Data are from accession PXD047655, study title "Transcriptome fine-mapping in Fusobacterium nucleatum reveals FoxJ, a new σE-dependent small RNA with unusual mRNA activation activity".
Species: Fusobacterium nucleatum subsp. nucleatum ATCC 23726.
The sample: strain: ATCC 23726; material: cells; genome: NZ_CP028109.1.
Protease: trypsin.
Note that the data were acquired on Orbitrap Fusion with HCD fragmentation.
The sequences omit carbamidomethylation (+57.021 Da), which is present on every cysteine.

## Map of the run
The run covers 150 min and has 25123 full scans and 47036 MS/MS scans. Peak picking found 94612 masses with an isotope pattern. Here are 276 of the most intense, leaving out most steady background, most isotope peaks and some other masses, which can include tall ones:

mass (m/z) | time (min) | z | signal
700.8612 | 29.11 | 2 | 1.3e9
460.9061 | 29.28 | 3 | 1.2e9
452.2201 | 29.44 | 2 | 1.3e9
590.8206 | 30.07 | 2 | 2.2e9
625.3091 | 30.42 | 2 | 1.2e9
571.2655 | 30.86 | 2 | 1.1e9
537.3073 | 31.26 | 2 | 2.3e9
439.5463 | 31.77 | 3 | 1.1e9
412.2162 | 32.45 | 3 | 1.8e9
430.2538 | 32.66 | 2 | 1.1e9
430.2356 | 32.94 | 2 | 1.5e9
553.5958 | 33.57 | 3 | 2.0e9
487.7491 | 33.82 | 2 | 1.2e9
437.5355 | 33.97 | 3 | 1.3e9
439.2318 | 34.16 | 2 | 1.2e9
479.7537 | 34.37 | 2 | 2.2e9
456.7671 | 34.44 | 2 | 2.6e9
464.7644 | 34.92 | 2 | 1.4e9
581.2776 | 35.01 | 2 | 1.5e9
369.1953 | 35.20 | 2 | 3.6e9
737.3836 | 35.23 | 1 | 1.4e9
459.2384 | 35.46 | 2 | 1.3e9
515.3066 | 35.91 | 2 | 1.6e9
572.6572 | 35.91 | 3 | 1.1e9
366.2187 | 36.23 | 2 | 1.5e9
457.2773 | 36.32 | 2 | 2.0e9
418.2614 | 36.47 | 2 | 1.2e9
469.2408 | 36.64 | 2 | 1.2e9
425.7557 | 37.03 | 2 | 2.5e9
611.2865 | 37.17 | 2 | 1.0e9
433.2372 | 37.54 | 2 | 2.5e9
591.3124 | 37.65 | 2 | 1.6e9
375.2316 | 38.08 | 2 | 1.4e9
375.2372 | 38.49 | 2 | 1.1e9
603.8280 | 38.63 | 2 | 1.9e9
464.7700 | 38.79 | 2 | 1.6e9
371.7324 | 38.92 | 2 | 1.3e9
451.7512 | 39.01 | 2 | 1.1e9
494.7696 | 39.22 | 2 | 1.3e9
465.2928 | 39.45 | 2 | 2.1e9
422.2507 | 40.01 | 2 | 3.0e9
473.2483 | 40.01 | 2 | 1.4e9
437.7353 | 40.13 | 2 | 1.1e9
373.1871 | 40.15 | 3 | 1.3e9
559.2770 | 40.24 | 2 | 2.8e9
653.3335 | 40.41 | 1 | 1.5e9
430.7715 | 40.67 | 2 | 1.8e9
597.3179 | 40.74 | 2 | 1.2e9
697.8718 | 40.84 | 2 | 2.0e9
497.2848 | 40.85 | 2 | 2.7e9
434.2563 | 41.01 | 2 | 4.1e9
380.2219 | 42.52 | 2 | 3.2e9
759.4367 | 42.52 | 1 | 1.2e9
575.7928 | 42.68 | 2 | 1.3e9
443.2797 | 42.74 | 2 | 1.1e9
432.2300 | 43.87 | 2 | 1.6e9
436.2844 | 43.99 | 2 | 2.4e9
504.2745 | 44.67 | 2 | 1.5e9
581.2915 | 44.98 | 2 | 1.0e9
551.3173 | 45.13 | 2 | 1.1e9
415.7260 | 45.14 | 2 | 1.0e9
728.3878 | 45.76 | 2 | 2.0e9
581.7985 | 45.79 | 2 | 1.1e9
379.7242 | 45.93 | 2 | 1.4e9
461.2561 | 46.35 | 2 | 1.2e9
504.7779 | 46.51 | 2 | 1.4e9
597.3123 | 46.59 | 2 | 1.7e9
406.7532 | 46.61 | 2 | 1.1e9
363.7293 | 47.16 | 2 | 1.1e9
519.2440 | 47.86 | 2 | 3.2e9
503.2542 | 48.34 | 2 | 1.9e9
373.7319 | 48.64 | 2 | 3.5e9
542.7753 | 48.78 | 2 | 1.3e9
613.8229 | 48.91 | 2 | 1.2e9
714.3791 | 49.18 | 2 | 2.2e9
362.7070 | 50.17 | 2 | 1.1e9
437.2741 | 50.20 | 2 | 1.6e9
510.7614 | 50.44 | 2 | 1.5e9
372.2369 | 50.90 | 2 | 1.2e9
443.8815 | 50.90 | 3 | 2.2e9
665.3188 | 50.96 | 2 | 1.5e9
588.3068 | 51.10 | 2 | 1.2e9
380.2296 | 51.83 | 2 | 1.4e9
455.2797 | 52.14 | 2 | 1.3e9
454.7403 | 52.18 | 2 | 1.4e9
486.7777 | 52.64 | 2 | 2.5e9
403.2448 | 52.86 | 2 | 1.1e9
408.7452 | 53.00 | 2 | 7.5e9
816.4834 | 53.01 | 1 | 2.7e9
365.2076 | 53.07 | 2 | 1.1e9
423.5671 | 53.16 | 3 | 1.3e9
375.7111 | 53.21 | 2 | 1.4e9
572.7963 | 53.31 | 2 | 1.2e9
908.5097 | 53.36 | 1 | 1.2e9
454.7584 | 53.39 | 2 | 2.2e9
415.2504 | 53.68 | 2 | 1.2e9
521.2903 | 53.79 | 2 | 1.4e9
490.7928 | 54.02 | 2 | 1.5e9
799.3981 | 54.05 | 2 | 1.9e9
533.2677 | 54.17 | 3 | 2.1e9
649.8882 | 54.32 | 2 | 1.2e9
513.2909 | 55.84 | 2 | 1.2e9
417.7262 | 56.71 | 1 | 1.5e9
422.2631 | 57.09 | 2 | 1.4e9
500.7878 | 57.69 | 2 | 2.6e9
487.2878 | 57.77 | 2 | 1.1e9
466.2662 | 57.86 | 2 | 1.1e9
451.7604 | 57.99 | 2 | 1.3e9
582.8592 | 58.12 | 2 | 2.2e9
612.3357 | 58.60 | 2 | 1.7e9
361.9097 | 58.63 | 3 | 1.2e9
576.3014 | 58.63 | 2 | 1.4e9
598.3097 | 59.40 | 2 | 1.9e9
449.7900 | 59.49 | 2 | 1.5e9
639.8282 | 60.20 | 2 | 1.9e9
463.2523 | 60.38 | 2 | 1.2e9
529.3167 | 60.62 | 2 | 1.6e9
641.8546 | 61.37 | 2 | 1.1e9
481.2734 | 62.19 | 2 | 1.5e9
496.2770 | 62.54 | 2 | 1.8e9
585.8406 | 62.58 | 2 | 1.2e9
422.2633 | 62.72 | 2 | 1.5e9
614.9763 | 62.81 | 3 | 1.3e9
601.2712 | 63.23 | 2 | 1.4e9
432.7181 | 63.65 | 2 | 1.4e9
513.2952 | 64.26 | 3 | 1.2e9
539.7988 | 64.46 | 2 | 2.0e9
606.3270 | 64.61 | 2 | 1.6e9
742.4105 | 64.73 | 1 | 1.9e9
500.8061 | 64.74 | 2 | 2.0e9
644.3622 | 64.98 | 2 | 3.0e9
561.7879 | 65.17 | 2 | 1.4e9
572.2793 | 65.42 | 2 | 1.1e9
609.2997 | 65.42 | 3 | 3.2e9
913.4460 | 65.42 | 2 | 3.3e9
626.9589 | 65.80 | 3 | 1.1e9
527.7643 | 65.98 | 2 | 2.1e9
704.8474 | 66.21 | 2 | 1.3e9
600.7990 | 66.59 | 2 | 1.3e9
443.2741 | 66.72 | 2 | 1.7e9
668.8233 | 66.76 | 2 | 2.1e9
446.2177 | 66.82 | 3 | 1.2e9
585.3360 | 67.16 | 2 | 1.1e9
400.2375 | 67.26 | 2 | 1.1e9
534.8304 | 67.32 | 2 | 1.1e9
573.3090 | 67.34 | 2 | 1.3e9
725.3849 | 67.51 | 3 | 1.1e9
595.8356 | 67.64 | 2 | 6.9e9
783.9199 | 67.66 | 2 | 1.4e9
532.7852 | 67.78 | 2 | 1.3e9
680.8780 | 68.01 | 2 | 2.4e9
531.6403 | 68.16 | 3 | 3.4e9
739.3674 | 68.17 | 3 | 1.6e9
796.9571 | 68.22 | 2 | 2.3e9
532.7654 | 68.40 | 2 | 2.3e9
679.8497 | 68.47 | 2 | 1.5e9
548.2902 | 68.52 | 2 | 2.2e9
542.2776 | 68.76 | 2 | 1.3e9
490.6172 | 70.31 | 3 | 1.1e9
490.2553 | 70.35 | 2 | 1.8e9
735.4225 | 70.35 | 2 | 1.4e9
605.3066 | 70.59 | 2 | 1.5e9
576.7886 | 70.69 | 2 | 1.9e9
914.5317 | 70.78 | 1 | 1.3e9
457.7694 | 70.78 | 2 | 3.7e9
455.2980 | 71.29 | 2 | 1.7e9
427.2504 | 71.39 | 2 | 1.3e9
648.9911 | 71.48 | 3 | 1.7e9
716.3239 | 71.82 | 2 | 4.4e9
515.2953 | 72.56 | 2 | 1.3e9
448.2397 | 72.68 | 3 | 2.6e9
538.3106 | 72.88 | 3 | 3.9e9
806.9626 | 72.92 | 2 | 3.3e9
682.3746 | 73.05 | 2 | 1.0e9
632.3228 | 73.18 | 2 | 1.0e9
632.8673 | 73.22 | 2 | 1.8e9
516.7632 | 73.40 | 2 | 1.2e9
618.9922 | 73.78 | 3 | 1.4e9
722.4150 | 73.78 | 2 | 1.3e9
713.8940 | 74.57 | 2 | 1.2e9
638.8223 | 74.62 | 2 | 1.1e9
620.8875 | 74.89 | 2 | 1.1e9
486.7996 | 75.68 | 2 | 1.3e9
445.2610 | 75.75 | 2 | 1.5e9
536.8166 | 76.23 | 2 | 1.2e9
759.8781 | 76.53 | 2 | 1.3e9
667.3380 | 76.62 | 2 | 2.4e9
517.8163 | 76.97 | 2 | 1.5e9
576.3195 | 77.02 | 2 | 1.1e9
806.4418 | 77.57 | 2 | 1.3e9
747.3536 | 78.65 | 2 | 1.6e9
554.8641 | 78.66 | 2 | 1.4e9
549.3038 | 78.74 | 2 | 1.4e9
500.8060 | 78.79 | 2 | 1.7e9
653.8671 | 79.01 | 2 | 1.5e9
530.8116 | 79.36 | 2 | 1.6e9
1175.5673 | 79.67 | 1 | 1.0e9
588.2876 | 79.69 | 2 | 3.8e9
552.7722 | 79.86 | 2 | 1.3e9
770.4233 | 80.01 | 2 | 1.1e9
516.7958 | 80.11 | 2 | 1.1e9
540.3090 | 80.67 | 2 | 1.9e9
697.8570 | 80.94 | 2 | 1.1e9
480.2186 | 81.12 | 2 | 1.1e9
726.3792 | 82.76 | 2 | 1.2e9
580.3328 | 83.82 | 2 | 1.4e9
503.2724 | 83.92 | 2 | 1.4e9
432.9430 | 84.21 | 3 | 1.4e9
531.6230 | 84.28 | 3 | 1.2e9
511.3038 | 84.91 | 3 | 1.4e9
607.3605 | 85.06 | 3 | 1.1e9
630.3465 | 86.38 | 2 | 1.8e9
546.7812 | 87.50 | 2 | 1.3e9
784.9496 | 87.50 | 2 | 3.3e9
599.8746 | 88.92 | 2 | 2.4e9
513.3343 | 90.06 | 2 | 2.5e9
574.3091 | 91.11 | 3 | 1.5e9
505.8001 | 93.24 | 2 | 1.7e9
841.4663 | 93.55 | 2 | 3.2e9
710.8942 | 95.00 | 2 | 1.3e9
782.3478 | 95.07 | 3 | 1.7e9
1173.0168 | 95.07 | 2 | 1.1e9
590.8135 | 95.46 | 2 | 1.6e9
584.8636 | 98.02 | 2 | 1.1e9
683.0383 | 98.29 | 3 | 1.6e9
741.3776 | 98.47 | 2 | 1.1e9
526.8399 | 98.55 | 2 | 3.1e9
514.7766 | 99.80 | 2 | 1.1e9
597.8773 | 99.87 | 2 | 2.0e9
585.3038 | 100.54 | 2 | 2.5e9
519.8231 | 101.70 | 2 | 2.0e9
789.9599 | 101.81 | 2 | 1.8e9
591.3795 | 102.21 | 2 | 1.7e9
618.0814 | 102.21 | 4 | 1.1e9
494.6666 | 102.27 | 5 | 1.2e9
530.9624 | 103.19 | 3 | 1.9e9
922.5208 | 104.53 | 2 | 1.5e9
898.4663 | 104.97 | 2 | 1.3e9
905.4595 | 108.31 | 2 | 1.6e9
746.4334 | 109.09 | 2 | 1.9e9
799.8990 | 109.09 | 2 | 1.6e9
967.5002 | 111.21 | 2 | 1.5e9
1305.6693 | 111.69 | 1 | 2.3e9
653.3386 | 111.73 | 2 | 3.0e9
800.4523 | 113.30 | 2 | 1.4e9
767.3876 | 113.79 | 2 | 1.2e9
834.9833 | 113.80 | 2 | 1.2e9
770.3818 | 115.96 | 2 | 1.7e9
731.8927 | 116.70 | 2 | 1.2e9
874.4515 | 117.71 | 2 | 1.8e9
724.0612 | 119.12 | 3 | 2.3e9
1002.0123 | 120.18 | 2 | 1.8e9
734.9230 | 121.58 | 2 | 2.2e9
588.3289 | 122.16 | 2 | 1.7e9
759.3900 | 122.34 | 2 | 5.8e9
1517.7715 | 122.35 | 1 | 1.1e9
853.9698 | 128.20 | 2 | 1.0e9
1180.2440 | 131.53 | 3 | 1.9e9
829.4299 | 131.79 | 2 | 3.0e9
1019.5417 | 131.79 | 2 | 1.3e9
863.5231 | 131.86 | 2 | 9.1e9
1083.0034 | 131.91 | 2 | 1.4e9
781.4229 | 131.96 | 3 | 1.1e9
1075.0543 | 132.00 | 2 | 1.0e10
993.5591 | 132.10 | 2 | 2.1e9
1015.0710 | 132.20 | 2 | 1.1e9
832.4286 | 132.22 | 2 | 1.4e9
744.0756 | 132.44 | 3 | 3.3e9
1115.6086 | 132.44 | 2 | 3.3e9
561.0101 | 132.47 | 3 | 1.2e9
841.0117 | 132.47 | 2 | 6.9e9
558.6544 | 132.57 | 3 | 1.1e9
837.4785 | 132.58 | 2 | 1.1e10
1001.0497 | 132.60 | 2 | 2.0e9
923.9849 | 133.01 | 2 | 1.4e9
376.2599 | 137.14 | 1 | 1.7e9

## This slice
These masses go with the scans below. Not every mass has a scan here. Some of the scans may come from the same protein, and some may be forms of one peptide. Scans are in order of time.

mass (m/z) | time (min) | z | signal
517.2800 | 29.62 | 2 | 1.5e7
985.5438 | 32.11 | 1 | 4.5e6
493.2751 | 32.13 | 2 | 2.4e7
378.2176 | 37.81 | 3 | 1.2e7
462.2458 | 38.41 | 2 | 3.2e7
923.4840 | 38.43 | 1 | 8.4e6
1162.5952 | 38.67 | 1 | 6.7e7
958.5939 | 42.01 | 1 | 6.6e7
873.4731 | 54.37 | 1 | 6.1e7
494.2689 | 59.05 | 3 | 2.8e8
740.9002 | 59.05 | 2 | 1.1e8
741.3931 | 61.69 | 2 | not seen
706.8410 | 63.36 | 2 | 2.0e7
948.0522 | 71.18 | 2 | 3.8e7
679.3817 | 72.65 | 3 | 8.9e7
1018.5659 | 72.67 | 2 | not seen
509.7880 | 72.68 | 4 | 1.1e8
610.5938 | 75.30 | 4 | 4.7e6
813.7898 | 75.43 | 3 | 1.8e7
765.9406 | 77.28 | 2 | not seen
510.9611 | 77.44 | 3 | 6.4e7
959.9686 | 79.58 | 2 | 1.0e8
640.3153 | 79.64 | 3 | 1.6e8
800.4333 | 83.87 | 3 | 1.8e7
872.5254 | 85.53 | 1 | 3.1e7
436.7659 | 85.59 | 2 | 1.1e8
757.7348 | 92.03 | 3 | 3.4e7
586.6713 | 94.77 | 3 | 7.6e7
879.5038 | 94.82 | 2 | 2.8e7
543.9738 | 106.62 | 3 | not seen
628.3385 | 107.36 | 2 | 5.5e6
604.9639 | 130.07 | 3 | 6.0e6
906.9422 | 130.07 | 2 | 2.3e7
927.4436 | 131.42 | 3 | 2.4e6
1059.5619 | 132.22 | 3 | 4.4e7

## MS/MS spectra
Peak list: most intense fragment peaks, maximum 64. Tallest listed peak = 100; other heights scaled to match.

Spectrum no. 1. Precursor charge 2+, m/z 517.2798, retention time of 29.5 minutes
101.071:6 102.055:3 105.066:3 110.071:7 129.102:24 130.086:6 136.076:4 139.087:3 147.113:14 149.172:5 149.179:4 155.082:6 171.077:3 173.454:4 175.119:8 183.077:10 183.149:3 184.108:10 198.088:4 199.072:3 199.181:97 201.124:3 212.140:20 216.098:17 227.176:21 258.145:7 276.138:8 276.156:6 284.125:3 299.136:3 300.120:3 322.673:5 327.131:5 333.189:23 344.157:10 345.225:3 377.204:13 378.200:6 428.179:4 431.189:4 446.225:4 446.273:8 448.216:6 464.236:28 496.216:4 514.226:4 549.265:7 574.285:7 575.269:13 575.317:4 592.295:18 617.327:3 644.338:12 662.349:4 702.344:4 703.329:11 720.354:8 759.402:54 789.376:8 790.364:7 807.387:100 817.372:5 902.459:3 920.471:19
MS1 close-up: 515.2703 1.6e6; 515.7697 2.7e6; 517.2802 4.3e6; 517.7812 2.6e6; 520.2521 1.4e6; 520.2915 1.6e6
Rank 1: LLSQQSTEK
Probability: 99%
Could also be: n/a
Ions assigned: y_7 = 807.387, a_2 = 199.181, y_4 = 464.236, y_1-H2O = 129.102, b_2 = 227.176, y_8 = 920.471, y_5 = 592.295, internal SQ = 216.098, y_1 = 147.113, y_3 = 377.204, y_5-NH3 = 575.269, y_6-NH3 = 703.329, internal SQQ = 344.157, y_6 = 720.354, y_7-H2O = 789.376, y_5-H2O = 574.285, y_2-H2O = 258.145, y_7-NH3 = 790.364, y_2 = 276.156, Q immonium = 101.071, y_1-NH3 = 130.086, internal SQQS = 431.189, internal SQ-H2O = 198.088, y_4-H2O = 446.225, y_6-H2O = 702.344, y_8-H2O = 902.459, internal LS = 201.124, E immonium = 102.055

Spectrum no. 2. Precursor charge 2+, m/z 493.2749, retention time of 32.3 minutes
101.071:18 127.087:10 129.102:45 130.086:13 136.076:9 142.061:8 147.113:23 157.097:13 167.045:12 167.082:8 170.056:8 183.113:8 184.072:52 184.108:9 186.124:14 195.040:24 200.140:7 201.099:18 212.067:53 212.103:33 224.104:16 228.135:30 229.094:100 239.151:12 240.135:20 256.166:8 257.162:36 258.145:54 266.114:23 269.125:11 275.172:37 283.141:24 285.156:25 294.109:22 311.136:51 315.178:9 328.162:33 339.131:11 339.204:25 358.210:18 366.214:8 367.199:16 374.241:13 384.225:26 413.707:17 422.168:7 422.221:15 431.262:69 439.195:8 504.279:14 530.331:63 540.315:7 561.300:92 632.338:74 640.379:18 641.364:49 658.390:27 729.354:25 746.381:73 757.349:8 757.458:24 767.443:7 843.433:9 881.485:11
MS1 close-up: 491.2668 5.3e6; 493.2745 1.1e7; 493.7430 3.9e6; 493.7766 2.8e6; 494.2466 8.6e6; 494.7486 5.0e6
Rank 1: NNVQVGVQK
Probability: 99%
Could also be: n/a
Ions assigned: b_2 = 229.094, y_4 = 431.262, y_5 = 530.331, y_2-NH3 = 258.145, b_2-NH3 = 212.067, b_3-NH3 = 311.136, y_6-NH3 = 641.364, y_1-H2O = 129.102, y_2 = 275.172, y_2-H2O = 257.162, b_3 = 328.162, y_6 = 658.390, internal VQVG = 384.225, internal QVG = 285.156, y_7 = 757.458, y_1 = 147.113, Q immonium = 101.071, a_2 = 201.099, y_1-NH3 = 130.086, y_3 = 374.241, internal VGV = 256.166, b_4-NH3 = 439.195

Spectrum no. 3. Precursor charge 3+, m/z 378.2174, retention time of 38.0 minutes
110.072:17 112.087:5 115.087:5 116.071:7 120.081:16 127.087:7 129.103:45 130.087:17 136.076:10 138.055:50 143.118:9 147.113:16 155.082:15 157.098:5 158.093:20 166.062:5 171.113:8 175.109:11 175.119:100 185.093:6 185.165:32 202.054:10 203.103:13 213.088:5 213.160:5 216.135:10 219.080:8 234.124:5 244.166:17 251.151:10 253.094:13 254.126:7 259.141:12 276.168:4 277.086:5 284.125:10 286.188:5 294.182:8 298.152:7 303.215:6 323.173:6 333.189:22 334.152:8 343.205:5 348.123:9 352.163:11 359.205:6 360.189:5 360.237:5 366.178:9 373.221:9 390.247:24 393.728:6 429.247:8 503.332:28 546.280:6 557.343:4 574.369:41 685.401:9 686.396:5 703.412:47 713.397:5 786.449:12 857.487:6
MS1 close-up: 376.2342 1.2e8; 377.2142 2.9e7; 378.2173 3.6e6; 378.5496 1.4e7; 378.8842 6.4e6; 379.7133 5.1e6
Rank 1: unassigned

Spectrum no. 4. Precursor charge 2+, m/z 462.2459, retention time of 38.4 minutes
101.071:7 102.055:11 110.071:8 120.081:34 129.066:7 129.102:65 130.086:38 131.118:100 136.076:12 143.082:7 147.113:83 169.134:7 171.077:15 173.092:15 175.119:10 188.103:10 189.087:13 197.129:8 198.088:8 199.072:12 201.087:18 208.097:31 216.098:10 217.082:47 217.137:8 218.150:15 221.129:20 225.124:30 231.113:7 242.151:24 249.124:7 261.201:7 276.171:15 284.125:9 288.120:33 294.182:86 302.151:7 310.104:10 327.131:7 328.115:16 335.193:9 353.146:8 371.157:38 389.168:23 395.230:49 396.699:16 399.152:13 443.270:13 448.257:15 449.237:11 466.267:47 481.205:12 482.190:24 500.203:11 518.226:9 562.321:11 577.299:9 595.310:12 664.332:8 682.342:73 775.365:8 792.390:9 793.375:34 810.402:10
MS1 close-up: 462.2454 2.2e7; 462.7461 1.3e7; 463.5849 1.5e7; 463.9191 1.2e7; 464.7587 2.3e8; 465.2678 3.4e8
Rank 1: LQSEATFK
Probability: 99%
Could also be: n/a
Ions assigned: y_2 = 294.182, y_1 = 147.113, y_6 = 682.342, y_1-H2O = 129.102, y_3 = 395.230, y_4 = 466.267, internal SE = 217.082, y_1-NH3 = 130.086, F immonium = 120.081, y_7-NH3 = 793.375, internal SEA = 288.120, b_2-NH3 = 225.124, b_2 = 242.151, internal SEAT = 389.168, internal TF-CO = 221.129, internal EA = 201.087, y_7-H2O 2+ = 396.699, y_2-H2O = 276.171, internal AT = 173.092, y_4-H2O = 448.257, internal SE-CO = 189.087, y_5 = 595.310, internal SE-H2O = 199.072, y_4-NH3 = 449.237, E immonium = 102.055, y_7 = 810.402, internal QS-CO = 188.103, internal QS = 216.098, y_5-H2O = 577.299, y_7-H2O = 792.390, internal QS-H2O = 198.088, y_6-H2O = 664.332, internal TF = 249.124, internal TF-H2O = 231.113, Q immonium = 101.071

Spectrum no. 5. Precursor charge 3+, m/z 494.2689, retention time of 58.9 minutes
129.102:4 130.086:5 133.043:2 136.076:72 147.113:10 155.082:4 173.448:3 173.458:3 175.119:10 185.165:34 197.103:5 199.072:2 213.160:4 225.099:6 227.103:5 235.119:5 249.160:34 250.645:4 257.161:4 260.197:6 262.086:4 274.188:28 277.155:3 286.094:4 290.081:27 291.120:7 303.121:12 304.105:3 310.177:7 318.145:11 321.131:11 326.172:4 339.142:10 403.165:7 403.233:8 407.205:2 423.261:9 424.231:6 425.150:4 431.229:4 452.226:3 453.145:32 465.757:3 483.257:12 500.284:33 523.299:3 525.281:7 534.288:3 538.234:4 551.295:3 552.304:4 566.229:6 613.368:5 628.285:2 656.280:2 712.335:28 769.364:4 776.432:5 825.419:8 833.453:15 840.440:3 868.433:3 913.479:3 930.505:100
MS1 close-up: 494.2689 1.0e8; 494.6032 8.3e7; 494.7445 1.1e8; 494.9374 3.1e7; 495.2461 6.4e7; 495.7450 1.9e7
Rank 1: VINSHPGYIPEVR
Probability: 99%
Could also be: n/a
Ions assigned: y_8 = 930.505, Y immonium = 136.076, a_2 = 185.165, y_4 = 500.284, y_2 = 274.188, y_7 = 833.453, y_4-NH3 = 483.257, internal NSH-H2O = 321.131, internal PGY = 318.145, y_1 = 175.119, internal NSH = 339.142, y_3 = 403.233, b_3-NH3 = 310.177, y_9-H2O 2+ = 525.281, internal SH = 225.099, internal PE = 227.103, internal SH-CO = 197.103, internal HP = 235.119, y_5 = 613.368, y_6 = 776.432, internal PG = 155.082, y_4 2+ = 250.645, internal PEV = 326.172, y_2-NH3 = 257.161, b_2 = 213.160, internal PGYI = 431.229, b_8 = 868.433, y_8 2+ = 465.757, a_5 = 523.299, a_8 = 840.440, b_5 = 551.295, y_9 2+ = 534.288, y_8-NH3 = 913.479, internal INSH = 452.226
Probable second peptide in the scan: YICEYIK (2+, m/z 494.74): y_1 = 147.113, y_2 = 260.197, b_2 = 277.155, y_3 = 423.261, y_4 = 552.304, b_4 = 566.229, y_5 = 712.335, y_6 = 825.419

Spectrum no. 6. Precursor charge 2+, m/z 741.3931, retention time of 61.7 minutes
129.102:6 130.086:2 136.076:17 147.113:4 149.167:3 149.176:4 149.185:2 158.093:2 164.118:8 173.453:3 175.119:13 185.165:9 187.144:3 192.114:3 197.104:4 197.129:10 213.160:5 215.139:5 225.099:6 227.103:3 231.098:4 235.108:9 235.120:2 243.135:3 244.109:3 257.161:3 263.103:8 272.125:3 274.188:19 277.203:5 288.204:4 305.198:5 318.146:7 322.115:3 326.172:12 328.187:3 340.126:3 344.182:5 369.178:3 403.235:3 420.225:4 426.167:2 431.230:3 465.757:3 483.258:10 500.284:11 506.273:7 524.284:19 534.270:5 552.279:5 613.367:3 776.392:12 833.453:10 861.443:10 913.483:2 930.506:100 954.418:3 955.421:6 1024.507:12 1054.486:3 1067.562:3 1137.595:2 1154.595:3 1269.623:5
Against scan 5, this peptide measures about 0.99 Da heavier. Shared peaks include scan 5's y_1, y_2, y_3, y_4, y_5, y_7, y_8 and y_8 2+. Shifted by that mass: scan 5's b_5 to 552.279.
Rank 1: VIN[Deamidated]SHPGYIPEVR
Probability: 99%
Could also be: n/a
Ions assigned: y_8 = 930.506, y_2 = 274.188, a_5 = 524.284, Y immonium = 136.076, y_1 = 175.119, internal PEV = 326.172, y_4 = 500.284, y_7 = 833.453, y_4-NH3 = 483.258, a_2 = 185.165, internal PGY = 318.146, internal SH = 225.099, b_5 = 552.279, y_11 = 1269.623, b_5-H2O = 534.270, b_2 = 213.160, internal SH-CO = 197.104, internal N[Deamidated]SH-H2O = 322.115, internal PGYI = 431.230, internal PE = 227.103, y_9 = 1067.562, y_3 = 403.235, b_3 = 328.187, internal N[Deamidated]SH = 340.126, y_5 = 613.367, y_8 2+ = 465.757, y_10 = 1154.595, y_2-NH3 = 257.161, y_1-NH3 = 158.093, y_8-NH3 = 913.483, internal HP = 235.120

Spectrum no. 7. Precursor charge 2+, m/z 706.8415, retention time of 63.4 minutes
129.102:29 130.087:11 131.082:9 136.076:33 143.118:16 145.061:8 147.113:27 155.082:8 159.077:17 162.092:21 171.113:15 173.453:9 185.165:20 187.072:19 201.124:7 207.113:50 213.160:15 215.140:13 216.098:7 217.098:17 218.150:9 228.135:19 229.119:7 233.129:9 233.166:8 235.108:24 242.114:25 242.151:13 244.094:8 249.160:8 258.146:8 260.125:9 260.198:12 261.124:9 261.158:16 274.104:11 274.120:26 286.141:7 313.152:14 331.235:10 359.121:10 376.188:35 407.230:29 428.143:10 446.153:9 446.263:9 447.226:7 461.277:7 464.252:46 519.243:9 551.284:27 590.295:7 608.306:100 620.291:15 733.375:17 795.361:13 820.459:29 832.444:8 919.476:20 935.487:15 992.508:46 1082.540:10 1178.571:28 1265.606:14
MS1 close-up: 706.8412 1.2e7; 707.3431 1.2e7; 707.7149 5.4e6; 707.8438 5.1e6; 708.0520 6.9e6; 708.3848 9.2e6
Rank 1: FSGEGDIVGSGPYK
Probability: 99%
Could also be: n/a
Ions assigned: y_6 = 608.306, a_2 = 207.113, y_4 = 464.252, y_10 = 992.508, Y immonium = 136.076, y_8 = 820.459, y_1-H2O = 129.102, y_3 = 407.230, y_12 = 1178.571, y_5 = 551.284, y_1 = 147.113, b_3-H2O = 274.120, internal SGP = 242.114, b_2 = 235.108, internal IV-CO = 185.165, internal GE = 187.072, internal GE-CO = 159.077, b_2-H2O = 217.098, y_9 = 935.487, internal IV = 213.160, y_13 = 1265.606, internal SGE = 274.104, y_1-NH3 = 130.087, internal GEGD = 359.121, internal PY = 261.124, internal PY-CO = 233.129, internal GEG = 244.094, internal GP = 155.082, internal SG = 145.061, internal GDI = 286.141, y_6-H2O = 590.295, y_4-NH3 = 447.226, internal DI = 229.119, internal DI-CO = 201.124

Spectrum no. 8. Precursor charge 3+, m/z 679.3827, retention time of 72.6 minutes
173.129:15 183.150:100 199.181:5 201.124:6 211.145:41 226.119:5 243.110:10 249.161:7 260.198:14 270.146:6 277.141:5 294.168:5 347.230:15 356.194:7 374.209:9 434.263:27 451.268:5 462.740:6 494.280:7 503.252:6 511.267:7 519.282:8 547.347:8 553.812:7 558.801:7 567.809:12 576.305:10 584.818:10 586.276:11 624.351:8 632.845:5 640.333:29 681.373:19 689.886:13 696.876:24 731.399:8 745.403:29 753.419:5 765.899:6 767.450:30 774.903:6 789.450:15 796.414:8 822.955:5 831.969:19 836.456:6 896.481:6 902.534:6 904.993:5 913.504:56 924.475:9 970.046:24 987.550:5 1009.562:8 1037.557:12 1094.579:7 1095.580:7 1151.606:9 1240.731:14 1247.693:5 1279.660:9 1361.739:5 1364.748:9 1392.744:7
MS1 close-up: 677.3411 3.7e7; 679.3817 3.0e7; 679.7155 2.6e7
Rank 1: PLYEHRPQLINQISSIK
Probability: 99%
Could also be: n/a
Ions assigned: a_2 = 183.150, y_15 2+ = 913.504, b_2 = 211.145, y_13 2+ = 767.450, b_12 2+ = 745.403, y_4 = 434.263, y_16 2+ = 970.046, y_14 2+ = 831.969, b_11 2+ = 681.373, y_3 = 347.230, internal IS-CO = 173.129, y_7 = 789.450, y_2 = 260.198, y_11 = 1240.731, b_9 2+ = 567.809, internal YEHR = 586.276, internal NQ = 243.110, b_3 = 374.209, y_5 = 547.347, b_10 2+ = 624.351, internal HRPQ = 519.282, b_6 = 796.414, b_9-H2O 2+ = 558.801, b_3-H2O = 356.194, b_8 2+ = 511.267, internal IS = 201.124, b_14-H2O 2+ = 836.456, b_4 = 503.252, y_8 = 902.534, y_15-NH3 2+ = 904.993, internal PQ = 226.119, b_10 = 1247.693, b_11 = 1361.739, internal HR = 294.168

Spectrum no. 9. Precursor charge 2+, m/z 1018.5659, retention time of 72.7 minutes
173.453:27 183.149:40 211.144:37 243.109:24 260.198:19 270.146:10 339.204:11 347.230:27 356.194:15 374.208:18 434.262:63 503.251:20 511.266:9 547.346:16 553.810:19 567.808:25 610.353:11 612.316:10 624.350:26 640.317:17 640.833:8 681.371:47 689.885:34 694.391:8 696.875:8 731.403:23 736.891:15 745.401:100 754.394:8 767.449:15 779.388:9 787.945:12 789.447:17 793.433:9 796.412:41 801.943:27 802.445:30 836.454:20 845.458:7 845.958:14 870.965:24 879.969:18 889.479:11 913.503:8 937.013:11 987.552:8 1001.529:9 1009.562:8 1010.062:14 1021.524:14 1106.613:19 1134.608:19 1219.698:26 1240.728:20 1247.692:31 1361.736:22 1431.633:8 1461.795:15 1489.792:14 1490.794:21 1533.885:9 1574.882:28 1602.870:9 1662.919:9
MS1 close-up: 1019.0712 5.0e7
Same neutral mass as scan 8, in a different charge state and at about the same time. Shared peaks include that scan's y_2, y_3, y_4, y_5, y_7, y_11, y_13 2+ and y_15 2+.
Rank 1: PLYEHRPQLINQISSIK
Probability: 99%
Could also be: n/a
Ions assigned: b_12 2+ = 745.401, y_4 = 434.262, b_11 2+ = 681.371, b_6 = 796.412, a_2 = 183.149, b_2 = 211.144, b_10 = 1247.692, b_13 2+ isotope = 802.445, a_13 = 1574.882, y_3 = 347.230, b_13 2+ = 801.943, b_10 2+ = 624.350, a_10 = 1219.698, b_9 2+ = 567.808, internal NQ = 243.109, b_11 = 1361.736, b_12 isotope = 1490.794, y_11 = 1240.728, b_14-H2O 2+ = 836.454, b_4 = 503.251, a_9 = 1106.613, y_2 = 260.198, b_9 = 1134.608, b_3 = 374.208, b_15-H2O 2+ = 879.969, y_7 = 789.447, b_5 = 640.317, y_5 = 547.346, y_13 2+ = 767.449, a_12 = 1461.795, b_3-H2O = 356.194, b_12-NH3 2+ = 736.891, b_8 = 1021.524, b_12 = 1489.792, prec-NH3 2+ = 1010.062, b_14 2+ isotope = 845.958, b_16-NH3 2+ = 937.013, internal PQL = 339.204, a_5 = 612.316, b_13 = 1602.870, y_13 = 1533.885, y_14 = 1662.919, b_8 2+ = 511.266, b_13-NH3 2+ = 793.433, b_6-NH3 = 779.388, y_15 2+ = 913.503, prec-H2O 2+ = 1009.562, internal PQLINQ = 694.391, b_14 2+ = 845.458

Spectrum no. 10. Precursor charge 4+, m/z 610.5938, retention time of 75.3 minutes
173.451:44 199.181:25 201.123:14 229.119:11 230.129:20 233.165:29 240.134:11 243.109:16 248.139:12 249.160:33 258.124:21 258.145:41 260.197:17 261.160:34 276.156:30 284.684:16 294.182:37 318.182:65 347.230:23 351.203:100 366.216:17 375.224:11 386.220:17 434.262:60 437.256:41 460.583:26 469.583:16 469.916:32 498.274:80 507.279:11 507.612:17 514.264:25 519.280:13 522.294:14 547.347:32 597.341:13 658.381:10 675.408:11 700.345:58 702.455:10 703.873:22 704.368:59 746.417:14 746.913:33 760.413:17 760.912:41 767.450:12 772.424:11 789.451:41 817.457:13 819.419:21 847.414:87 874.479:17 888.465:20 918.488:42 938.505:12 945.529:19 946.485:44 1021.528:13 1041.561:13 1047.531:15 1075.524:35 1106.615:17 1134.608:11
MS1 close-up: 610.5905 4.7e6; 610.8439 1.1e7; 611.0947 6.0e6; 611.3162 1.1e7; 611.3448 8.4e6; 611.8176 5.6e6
Relative to scan 8, this peptide measures about 403.22 Da heavier. The peaks in common include that scan's y_2, y_3, y_4, y_5, y_7 and y_13 2+.
Rank 1: QFKPLYEHRPQLINQISSIK
Probability: 90%
Could also be: n/a
Ions assigned: y_4 = 434.262, b_11-NH3 2+ = 704.368, y_7 = 789.451, b_12-NH3 2+ = 760.912, y_5 = 547.347, y_3 = 347.230, b_11-H2O 2+ = 703.873, b_2-H2O = 258.124, b_7-H2O = 888.465, y_2 = 260.197, b_6-NH3 = 760.413, b_3-H2O = 386.220, b_14-NH3 2+ = 874.479, b_5-NH3 = 597.341, b_13-NH3 2+ = 817.457, internal HRPQ = 519.280, y_13 2+ = 767.450, b_15-NH3 2+ = 938.505, a_2 = 248.139, y_6 = 675.408, y_7-NH3 = 772.424, y_6-NH3 = 658.381
Probable second peptide in the scan: RDEIWFVEK (2+, m/z 611.32): y_2 = 276.156, y_3 = 375.224, b_4 = 514.264, y_4 = 522.294, b_5 = 700.345, b_6 = 847.414, b_7 = 946.485, b_8 = 1075.524

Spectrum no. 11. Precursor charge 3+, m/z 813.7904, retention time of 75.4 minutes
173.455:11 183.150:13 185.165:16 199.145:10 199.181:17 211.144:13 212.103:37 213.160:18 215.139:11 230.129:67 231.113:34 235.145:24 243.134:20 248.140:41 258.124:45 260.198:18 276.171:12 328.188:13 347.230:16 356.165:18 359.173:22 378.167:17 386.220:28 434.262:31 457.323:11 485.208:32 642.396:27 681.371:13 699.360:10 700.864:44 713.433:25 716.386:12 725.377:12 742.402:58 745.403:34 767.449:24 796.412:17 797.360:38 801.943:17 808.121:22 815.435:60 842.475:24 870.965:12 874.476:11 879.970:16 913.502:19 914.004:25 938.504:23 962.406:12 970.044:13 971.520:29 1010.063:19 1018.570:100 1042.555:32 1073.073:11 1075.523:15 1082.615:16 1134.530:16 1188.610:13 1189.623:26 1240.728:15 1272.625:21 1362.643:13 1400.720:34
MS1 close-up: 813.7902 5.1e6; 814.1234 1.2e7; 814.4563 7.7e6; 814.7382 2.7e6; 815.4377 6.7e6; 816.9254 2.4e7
The same neutral mass as scan 10, in a different charge state and at about the same time. Recurring here: scan 10's y_2, y_3, y_4 and y_13 2+.
Rank 1: QFKPLYEHRPQLINQISSIK
Probability: 90%
Could also be: n/a
Ions assigned: y_17 2+ = 1018.570, b_2-H2O = 258.124, a_2 = 248.140, y_4 = 434.262, b_3-H2O = 386.220, y_15 2+ isotope = 914.004, y_13 2+ = 767.449, b_15-NH3 2+ = 938.504, prec-NH3 3+ = 808.121, y_15 2+ = 913.502, y_17-NH3 2+ = 1010.063, y_2 = 260.198, internal PLYEHR = 796.412, y_18 2+ = 1082.615, y_3 = 347.230, y_11 = 1240.728, y_16 2+ = 970.044, b_14-NH3 2+ = 874.476

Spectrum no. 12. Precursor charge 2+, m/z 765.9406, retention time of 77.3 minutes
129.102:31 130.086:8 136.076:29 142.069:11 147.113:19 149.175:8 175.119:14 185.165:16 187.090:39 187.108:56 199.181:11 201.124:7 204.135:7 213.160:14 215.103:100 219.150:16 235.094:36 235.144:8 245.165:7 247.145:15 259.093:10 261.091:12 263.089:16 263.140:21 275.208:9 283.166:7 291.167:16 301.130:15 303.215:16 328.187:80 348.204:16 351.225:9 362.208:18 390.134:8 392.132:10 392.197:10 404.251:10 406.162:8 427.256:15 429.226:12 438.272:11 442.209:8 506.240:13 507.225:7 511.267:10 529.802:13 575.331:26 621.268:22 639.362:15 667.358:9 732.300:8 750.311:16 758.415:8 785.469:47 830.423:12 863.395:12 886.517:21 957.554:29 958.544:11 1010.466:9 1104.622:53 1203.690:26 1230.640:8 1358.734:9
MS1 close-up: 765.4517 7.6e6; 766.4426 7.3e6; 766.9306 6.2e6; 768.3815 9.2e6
Rank 1: DVIVFATPLHYKK
Probability: 99%
Could also be: n/a
Ions assigned: b_2 = 215.103, b_3 = 328.187, a_2 = 187.108, y_9 = 1104.622, y_6 = 785.469, y_1-H2O = 129.102, Y immonium = 136.076, y_8 = 957.554, y_10 = 1203.690, y_4 = 575.331, y_7 = 886.517, y_1 = 147.113, internal VI-CO = 185.165, internal PLH = 348.204, internal VF-CO = 219.150, internal HY = 301.130, b_4 = 427.256, internal PLHYK = 639.362, internal VF = 247.145, internal VI = 213.160, internal HYK = 429.226, y_3 = 438.272, internal PLHY = 511.267, y_2 = 275.208, y_1-NH3 = 130.086

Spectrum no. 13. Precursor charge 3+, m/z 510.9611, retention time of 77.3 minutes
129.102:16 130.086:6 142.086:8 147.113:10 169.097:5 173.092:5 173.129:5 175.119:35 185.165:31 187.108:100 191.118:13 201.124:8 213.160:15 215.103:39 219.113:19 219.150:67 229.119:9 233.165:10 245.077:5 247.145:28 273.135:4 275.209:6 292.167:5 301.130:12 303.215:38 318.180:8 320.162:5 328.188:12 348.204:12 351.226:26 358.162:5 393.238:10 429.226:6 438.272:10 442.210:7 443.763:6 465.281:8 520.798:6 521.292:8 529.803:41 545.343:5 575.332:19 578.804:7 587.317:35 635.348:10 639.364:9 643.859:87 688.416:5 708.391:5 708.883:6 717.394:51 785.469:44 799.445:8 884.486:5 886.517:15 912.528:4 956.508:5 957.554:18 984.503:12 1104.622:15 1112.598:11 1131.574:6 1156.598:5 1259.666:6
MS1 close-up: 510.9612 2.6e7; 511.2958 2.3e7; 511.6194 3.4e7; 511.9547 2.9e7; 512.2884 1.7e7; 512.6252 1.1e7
Same neutral mass as scan 12, in a different charge state and at about the same time. Recurring here: scan 12's y_1, y_2, y_3, y_4, y_6, y_7, y_8 and y_9.
Rank 1: DVIVFATPLHYKK
Probability: 99%
Could also be: n/a
Ions assigned: a_2 = 187.108, y_6 = 785.469, b_2 = 215.103, y_4 = 575.332, y_8 = 957.554, y_1-H2O = 129.102, y_9 = 1104.622, y_7 = 886.517, b_3 = 328.188, internal PLH = 348.204, y_6 2+ = 393.238, y_3 = 438.272, y_1 = 147.113, internal PLHYK = 639.364, internal VFA = 318.180, y_7 2+ = 443.763, internal HYK = 429.226, y_1-NH3 = 130.086, y_2 = 275.209, internal FAT = 320.162, y_5 = 688.416

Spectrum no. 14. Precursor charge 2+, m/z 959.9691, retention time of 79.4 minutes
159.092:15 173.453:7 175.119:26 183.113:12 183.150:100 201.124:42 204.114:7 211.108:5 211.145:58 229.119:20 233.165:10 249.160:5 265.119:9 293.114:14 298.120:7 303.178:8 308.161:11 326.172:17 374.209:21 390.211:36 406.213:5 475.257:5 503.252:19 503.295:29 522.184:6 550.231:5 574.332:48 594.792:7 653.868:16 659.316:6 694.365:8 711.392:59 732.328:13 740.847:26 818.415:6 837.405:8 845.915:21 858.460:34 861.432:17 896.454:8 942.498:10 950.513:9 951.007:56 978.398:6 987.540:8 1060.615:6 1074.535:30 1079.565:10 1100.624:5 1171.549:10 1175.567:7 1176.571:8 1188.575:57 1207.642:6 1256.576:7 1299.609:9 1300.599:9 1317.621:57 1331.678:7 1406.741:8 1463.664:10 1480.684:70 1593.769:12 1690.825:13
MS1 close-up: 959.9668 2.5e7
Rank 1: EVPIYENDTFHALSQR
Probability: 99%
Could also be: n/a
Ions assigned: internal PI-CO = 183.150, y_12 = 1480.684, y_6 = 711.392, internal PI = 211.145, y_11 = 1317.621, y_10 = 1188.575, y_5 = 574.332, a_2 = 201.124, y_3 = 390.211, y_7 = 858.460, y_9 = 1074.535, y_4 = 503.295, y_12 2+ = 740.847, y_1 = 175.119, y_14 2+ = 845.915, internal PIY = 374.209, b_2 = 229.119, internal PIYE = 503.252, b_3 = 326.172, internal YE = 293.114, y_14 = 1690.825, y_12-NH3 2+ = 732.328, y_13 = 1593.769, b_3-H2O = 308.161, y_12-NH3 = 1463.664, y_10-NH3 = 1171.549, y_11-NH3 = 1300.599, y_11-H2O = 1299.609, internal YE-CO = 265.119, y_6-NH3 = 694.365, y_2 = 303.178, y_14-NH3 2+ = 837.405, y_10 2+ = 594.792, y_11 2+ = 659.316, internal YEND = 522.184, b_2-H2O = 211.108
Probable second peptide in the scan: RANAVAQYLIAQGVSSNR (2+, m/z 959.52): y_8 = 818.415, b_9 = 987.540, b_10 = 1100.624, y_11 = 1207.642, y_13 = 1406.741

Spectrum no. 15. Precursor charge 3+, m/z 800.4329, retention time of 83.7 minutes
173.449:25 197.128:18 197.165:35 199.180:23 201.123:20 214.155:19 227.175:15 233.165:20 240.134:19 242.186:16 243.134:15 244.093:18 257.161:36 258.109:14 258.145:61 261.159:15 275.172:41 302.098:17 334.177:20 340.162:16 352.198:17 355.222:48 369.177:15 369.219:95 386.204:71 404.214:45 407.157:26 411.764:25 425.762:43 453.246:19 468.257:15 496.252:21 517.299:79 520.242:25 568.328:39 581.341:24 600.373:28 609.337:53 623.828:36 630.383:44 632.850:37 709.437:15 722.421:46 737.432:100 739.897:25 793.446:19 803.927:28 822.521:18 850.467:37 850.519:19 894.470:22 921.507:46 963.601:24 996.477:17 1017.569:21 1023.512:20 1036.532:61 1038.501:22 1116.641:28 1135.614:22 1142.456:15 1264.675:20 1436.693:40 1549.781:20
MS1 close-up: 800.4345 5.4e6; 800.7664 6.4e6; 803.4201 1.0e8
Rank 1: KIGVTTHLIGDEVDAGYIIEQK
Probability: 99%
Could also be: n/a
Ions assigned: b_7 = 737.432, b_7 2+ = 369.219, y_4 = 517.299, y_3-H2O = 386.204, y_9 = 1036.532, y_2-NH3 = 258.145, y_8 = 921.507, y_3 = 404.214, y_5 = 630.383, b_8 2+ = 425.762, y_2 = 275.172, y_13 = 1436.693, b_11 2+ = 568.328, b_12 2+ = 632.850, y_7 = 850.467, y_2-H2O = 257.161, b_6 = 600.373, b_16 2+ = 803.927, internal DAGY = 407.157, b_14 2+ = 739.897, b_9 = 963.601, internal LI-CO = 199.180, y_14 = 1549.781, internal GYI = 334.177, internal VT = 201.123, b_8 = 850.519, internal TTHL = 453.246, y_6 = 793.446, internal DAG = 244.093, a_8 = 822.521, internal GDE = 302.098, internal THL = 352.198, b_2 = 242.186, internal TTH = 340.162, internal IE = 243.134, a_7 = 709.437, internal LI = 227.175, internal EQ = 258.109

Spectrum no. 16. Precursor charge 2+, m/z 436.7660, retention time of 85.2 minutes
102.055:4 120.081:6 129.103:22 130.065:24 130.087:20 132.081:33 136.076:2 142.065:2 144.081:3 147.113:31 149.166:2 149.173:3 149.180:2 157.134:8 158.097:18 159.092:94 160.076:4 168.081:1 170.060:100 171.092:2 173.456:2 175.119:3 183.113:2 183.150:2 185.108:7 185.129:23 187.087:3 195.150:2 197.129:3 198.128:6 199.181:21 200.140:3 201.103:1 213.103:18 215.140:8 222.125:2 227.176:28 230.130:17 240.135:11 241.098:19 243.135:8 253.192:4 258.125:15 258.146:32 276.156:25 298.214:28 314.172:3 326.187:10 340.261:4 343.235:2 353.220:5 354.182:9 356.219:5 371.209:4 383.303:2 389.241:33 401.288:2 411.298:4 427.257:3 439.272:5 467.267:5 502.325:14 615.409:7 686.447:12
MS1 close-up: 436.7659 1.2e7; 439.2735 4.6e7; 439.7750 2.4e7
Rank 1: WAIILEK
Probability: 99%
Could also be: n/a
Ions assigned: W immonium = 159.092, y_3 = 389.241, y_2-H2O = 258.146, y_1 = 147.113, internal AII = 298.214, y_2 = 276.156, y_1-H2O = 129.103, y_1-NH3 = 130.087, a_2 = 230.130, b_2 = 258.125, y_4 = 502.325, y_6 = 686.447, y_5 = 615.409, internal ILE = 356.219, internal AIIL = 411.298, E immonium = 102.055, internal IIL = 340.261, b_3 = 371.209

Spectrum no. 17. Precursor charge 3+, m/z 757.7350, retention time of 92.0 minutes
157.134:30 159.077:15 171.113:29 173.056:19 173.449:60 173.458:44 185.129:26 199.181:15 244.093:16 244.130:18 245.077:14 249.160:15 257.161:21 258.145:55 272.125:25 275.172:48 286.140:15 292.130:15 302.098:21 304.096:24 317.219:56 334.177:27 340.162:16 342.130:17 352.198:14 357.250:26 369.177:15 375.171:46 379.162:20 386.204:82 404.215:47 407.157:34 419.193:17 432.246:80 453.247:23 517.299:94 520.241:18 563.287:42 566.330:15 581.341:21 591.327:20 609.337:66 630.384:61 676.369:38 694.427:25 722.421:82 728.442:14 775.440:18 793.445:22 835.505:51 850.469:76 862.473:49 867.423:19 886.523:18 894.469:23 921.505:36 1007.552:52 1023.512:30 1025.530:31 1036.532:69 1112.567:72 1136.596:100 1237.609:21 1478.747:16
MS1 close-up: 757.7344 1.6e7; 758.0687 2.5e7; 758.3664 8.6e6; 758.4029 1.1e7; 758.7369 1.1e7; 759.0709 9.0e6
Against scan 15, the neutral mass is about 128.09 Da lighter. The peaks in common include that scan's y_2, y_3, y_4, y_5, y_6, y_7, y_8 and y_9. Shifted by that mass: that scan's b_7 to 609.337 (b_6 here), b_8 to 722.421 (b_7 here), b_9 to 835.505 (b_8 here).
Rank 1: IGVTTHLIGDEVDAGYIIEQK
Probability: 99%
Could also be: n/a
Ions assigned: b_11 = 1136.596, y_4 = 517.299, b_7 = 722.421, y_3-H2O = 386.204, y_7 = 850.469, y_9 = 1036.532, b_6 = 609.337, y_5 = 630.384, y_2-NH3 = 258.145, b_10 = 1007.552, b_8 = 835.505, y_2 = 275.172, y_3 = 404.215, y_8 = 921.505, internal DAGY = 407.157, b_2 = 171.113, internal GYI = 334.177, a_7 = 694.427, internal TTHL = 453.247, y_6 = 793.445, a_6 = 581.341, internal GDE = 302.098, y_2-H2O = 257.161, b_6-H2O = 591.327, internal GD = 173.056, y_6-H2O = 775.440, internal DAG = 244.093, b_15 = 1478.747, internal TTH = 340.162, internal IGD = 286.140, internal AGY = 292.130, internal THL = 352.198, internal DE = 245.077

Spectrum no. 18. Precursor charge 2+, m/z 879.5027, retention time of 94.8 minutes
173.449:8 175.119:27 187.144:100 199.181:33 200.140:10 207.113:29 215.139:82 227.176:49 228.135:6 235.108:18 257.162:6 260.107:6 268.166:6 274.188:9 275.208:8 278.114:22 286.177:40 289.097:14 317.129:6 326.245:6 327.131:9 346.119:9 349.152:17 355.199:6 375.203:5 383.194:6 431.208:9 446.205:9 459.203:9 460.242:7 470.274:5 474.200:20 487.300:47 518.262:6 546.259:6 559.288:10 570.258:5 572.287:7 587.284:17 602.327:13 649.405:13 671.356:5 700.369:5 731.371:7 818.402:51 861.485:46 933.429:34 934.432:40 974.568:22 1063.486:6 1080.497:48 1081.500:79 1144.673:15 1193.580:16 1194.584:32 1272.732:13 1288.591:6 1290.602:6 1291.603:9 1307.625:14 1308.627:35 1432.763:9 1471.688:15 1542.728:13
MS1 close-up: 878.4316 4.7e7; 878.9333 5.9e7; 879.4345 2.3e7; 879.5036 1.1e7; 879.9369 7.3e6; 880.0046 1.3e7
Rank 1: ILVCGAGILPDNFIKK
Probability: 99%
Could also be: n/a
Ions assigned: b_2 = 227.176, y_7 = 861.485, a_2 = 199.181, y_8 = 974.568, y_10 = 1144.673, y_12 = 1272.732, y_5 = 649.405, y_13 = 1432.763, y_2 = 275.208, b_3 = 326.245, b_7 = 671.356
Probable second peptide in the scan: TLAYNLFDSEDNVVR (2+, m/z 878.43): y_1 = 175.119, b_2 = 215.139, y_2 = 274.188, b_3 = 286.177, y_4 = 487.300, y_5 = 602.327, y_6 = 731.371, y_7 = 818.402, y_8 = 933.429, y_9 = 1080.497, y_10 = 1193.580, y_11 = 1307.625

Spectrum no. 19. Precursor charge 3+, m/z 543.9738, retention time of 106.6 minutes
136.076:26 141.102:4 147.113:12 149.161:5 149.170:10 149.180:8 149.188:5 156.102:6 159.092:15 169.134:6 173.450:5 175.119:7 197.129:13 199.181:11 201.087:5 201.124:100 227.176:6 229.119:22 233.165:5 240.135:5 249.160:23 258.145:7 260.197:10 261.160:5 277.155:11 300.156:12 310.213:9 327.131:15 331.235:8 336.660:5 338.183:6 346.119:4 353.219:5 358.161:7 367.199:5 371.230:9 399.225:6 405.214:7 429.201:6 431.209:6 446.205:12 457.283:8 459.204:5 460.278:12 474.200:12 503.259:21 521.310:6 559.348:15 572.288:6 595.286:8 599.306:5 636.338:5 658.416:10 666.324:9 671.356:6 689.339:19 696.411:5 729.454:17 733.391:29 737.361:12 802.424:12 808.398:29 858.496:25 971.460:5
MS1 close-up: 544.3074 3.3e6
Compared with scan 18, this peptide measures about 128.09 Da lighter. The peaks in common include that scan's b_2 and b_7. Moved by the same mass: that scan's y_2 to 147.113 (y_1 here), y_5 to 521.310 (y_4 here), y_7 to 733.391 (y_6 here).
Rank 1: ILVCGAGILPDNFIK
Probability: 90%
Could also be: n/a
Ions assigned: y_6 = 733.391, y_1 = 147.113, a_2 = 199.181, y_2 = 260.197, y_4 = 521.310, b_2 = 227.176, b_7 = 671.356, y_6 2+ = 367.199, y_5 = 636.338, y_4 2+ = 261.160

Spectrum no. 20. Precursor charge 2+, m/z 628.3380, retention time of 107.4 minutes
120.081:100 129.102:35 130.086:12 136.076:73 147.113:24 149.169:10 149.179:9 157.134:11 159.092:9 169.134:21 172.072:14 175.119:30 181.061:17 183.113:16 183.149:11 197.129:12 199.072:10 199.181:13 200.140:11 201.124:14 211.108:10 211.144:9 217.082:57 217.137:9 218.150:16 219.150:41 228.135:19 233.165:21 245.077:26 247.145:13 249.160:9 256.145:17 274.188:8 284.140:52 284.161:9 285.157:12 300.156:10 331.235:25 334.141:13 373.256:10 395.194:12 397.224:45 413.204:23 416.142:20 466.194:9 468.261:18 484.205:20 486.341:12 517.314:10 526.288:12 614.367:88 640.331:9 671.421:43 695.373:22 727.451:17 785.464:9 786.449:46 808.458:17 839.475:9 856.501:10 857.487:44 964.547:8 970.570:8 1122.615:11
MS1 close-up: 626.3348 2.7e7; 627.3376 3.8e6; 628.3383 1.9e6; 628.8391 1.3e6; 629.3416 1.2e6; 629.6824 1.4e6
Rank 1: DENGLIPWLAK
Probability: 99%
Could also be: n/a
Ions assigned: y_5 = 614.367, a_2 = 217.082, internal IPW = 397.224, y_1-H2O = 129.102, b_2 = 245.077, y_3 = 331.235, y_1 = 147.113, b_4 = 416.142, internal PWLA = 468.261, y_6 = 727.451, y_2 = 218.150, y_2-NH3 = 201.124, y_1-NH3 = 130.086, internal NGL = 285.157, y_2-H2O = 200.140, y_4 = 517.314, W immonium = 159.092
Probable second peptide in the scan: LNPVSEIYLANGQLVVR (3+, m/z 629.02): y_1 = 175.119, b_2 = 228.135, y_2 = 274.188, y_3 = 373.256, y_4 = 486.341, b_6 = 640.331, y_6 = 671.421, y_7 = 785.464, y_8 = 856.501

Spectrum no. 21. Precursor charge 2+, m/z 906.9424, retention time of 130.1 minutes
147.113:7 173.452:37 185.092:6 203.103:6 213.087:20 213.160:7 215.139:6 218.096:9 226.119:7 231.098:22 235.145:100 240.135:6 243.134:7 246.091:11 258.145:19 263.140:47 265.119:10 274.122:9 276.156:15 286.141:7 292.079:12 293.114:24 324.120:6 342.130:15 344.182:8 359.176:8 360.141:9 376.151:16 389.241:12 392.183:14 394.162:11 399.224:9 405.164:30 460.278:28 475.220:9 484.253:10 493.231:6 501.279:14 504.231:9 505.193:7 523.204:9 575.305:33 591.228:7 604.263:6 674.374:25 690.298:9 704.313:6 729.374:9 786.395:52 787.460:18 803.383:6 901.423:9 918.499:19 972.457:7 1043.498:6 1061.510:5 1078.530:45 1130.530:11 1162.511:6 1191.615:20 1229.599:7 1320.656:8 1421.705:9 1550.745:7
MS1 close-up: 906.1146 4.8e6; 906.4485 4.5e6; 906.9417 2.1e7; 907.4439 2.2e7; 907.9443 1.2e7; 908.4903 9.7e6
Rank 1: VYETEICMLVDAIEK
Probability: 99%
Could also be: n/a
Ions assigned: a_2 = 235.145, b_2 = 263.140, y_9 = 1078.530, y_5 = 575.305, internal ICM = 405.164, y_4 = 460.278, y_6 = 674.374, internal YE = 293.114, internal ET = 231.098, internal ET-H2O = 213.087, y_10 = 1191.615, y_8 = 918.499, y_2-H2O = 258.145, y_7 = 787.460, internal YET-H2O = 376.151, y_2 = 276.156, internal ETE-H2O = 342.130, b_3 = 392.183, y_3 = 389.241, internal CM = 292.079, internal YET = 394.162, internal YE-CO = 265.119, b_4-H2O = 475.220, internal IC = 274.122, internal LVDA = 399.224, internal YETE = 523.204, internal CMLV = 504.231, y_12 = 1421.705, internal ETE = 360.141, internal TEI = 344.182, y_11 = 1320.656, internal LV = 213.160, internal EI = 243.134, y_13 = 1550.745, y_1 = 147.113, internal VDA = 286.141, b_5-H2O = 604.263, b_4 = 493.231, internal EI-CO = 215.139, internal ET-CO = 203.103, y_9-NH3 = 1061.510

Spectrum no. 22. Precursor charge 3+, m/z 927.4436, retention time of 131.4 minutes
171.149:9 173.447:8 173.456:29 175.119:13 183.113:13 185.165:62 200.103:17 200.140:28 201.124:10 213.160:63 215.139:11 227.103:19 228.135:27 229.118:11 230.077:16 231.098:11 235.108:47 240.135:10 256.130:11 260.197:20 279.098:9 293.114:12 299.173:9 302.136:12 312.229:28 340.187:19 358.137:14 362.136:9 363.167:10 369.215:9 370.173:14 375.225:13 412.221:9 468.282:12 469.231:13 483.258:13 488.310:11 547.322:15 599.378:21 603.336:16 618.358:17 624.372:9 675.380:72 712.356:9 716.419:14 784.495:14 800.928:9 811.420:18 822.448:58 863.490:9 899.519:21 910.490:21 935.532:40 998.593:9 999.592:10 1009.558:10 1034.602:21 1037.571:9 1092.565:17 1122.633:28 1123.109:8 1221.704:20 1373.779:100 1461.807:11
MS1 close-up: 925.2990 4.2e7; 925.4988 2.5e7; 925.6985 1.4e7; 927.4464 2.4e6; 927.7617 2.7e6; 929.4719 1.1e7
Rank 1: DFCNNLDYKYELIDNFLDIDLK
Probability: 90%
Could also be: n/a
Ions assigned: a_2 = 235.108, y_2 = 260.197, y_9 = 1092.565, y_5 = 603.336, y_6 = 716.419, y_3 = 375.225, y_4 = 488.310, y_7 = 863.490

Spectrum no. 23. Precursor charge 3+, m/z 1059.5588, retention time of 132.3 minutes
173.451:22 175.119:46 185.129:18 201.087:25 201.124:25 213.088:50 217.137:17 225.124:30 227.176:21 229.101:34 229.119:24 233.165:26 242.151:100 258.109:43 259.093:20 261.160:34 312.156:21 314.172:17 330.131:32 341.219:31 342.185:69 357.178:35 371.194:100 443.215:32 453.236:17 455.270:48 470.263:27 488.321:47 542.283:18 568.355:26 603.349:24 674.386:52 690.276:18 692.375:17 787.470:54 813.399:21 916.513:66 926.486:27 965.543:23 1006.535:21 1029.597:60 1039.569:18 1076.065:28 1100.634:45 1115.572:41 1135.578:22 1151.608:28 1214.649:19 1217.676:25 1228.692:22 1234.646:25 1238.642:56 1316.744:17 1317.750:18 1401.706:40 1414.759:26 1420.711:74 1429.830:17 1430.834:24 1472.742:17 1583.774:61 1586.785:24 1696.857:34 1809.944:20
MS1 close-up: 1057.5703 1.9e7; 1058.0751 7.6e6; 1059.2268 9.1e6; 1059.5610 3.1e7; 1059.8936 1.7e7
Rank 1: IQEVLAEEIPMLLLYGEVENTVYRPEK via the M+1 peak
Probability: 90%
Could also be: n/a
Ions assigned: b_3 = 371.194, b_2 = 242.151, y_12 = 1420.711, internal IPM = 342.185, y_13 = 1583.774, internal IPML = 455.270, internal QEV = 357.178, y_14 = 1696.857, internal LAEE = 443.215, internal AEE = 330.131, b_2-NH3 = 225.124, y_18 2+ = 1076.065, b_4 = 470.263, internal PMLLL = 568.355, y_10 = 1234.646, y_9 = 1135.578, y_8 = 1006.535, y_15 = 1809.944, b_4-NH3 = 453.236, y_5 = 692.375, internal LAE = 314.172

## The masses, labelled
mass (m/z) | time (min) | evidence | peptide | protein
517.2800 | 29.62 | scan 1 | LLSQQSTEK | ABC transporter, substrate-binding protein, family 5 (D5RC35)
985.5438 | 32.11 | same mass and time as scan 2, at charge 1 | NNVQVGVQK | MORN repeat protein (D5RE49)
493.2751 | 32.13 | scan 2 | NNVQVGVQK | MORN repeat protein (D5RE49)
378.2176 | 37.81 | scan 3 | not assigned | -
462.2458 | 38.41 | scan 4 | LQSEATFK | MORN repeat protein (D5RE49)
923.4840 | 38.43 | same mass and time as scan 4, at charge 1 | LQSEATFK | MORN repeat protein (D5RE49)
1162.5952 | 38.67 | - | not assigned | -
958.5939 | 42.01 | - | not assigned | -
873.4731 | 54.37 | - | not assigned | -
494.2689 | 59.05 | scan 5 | VINSHPGYIPEVR | purN
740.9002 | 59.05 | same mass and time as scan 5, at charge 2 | VINSHPGYIPEVR | purN
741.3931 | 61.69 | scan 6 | VIN[Deamidated]SHPGYIPEVR | purN
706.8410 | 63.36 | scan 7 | FSGEGDIVGSGPYK | ABC transporter, substrate-binding protein, family 5 (D5RC35)
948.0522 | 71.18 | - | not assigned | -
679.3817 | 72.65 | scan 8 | PLYEHRPQLINQISSIK | purN
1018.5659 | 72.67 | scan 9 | PLYEHRPQLINQISSIK | purN
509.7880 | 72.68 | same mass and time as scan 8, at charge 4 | PLYEHRPQLINQISSIK | purN
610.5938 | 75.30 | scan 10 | QFKPLYEHRPQLINQISSIK | purN
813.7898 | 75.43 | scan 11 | QFKPLYEHRPQLINQISSIK | purN
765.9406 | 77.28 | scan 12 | DVIVFATPLHYKK | purN
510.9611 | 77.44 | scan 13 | DVIVFATPLHYKK | purN
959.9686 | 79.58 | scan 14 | EVPIYENDTFHALSQR | purN
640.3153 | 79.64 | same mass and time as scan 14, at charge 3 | EVPIYENDTFHALSQR | purN
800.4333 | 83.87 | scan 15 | KIGVTTHLIGDEVDAGYIIEQK | purN
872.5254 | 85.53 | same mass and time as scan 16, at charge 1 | WAIILEK | purN
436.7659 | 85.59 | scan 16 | WAIILEK | purN
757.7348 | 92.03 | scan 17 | IGVTTHLIGDEVDAGYIIEQK | purN
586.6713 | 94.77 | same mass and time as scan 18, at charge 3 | ILVCGAGILPDNFIKK | purN
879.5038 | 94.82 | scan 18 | ILVCGAGILPDNFIKK | purN
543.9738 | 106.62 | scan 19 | ILVCGAGILPDNFIK | purN
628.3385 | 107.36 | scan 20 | DENGLIPWLAK | ABC transporter, substrate-binding protein, family 5 (D5RC35)
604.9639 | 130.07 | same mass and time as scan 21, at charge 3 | VYETEICMLVDAIEK | purN
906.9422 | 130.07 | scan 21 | VYETEICMLVDAIEK | purN
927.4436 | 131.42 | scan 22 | DFCNNLDYKYELIDNFLDIDLK | purN
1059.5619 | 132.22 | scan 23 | IQEVLAEEIPMLLLYGEVENTVYRPEK via the M+1 peak | ABC transporter, substrate-binding protein, family 5 (D5RC35)

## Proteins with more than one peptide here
- Scans 1, 7, 20 and 23: 4 peptides of ABC transporter, substrate-binding protein, family 5 (HMPREF0397_0770, D5RC35). These scans cover residues 75-85, 187-200, 443-451 and 463-489 of its 515 residues.
- Scans 2 and 4: 2 peptides of MORN repeat protein (HMPREF0397_1484, D5RE49). These scans cover residues 80-96 of its 165 residues.
- Scans 5, 6, 8, 9, 10, 11, 12, 13, 14, 15, 16, 17, 18, 19, 21 and 22: 12 peptides of phosphoribosylglycinamide formyltransferase 1 (purN, D5RFG8). These scans cover residues 29-83, 88-103, 106-118 and 125-184 of its 220 residues.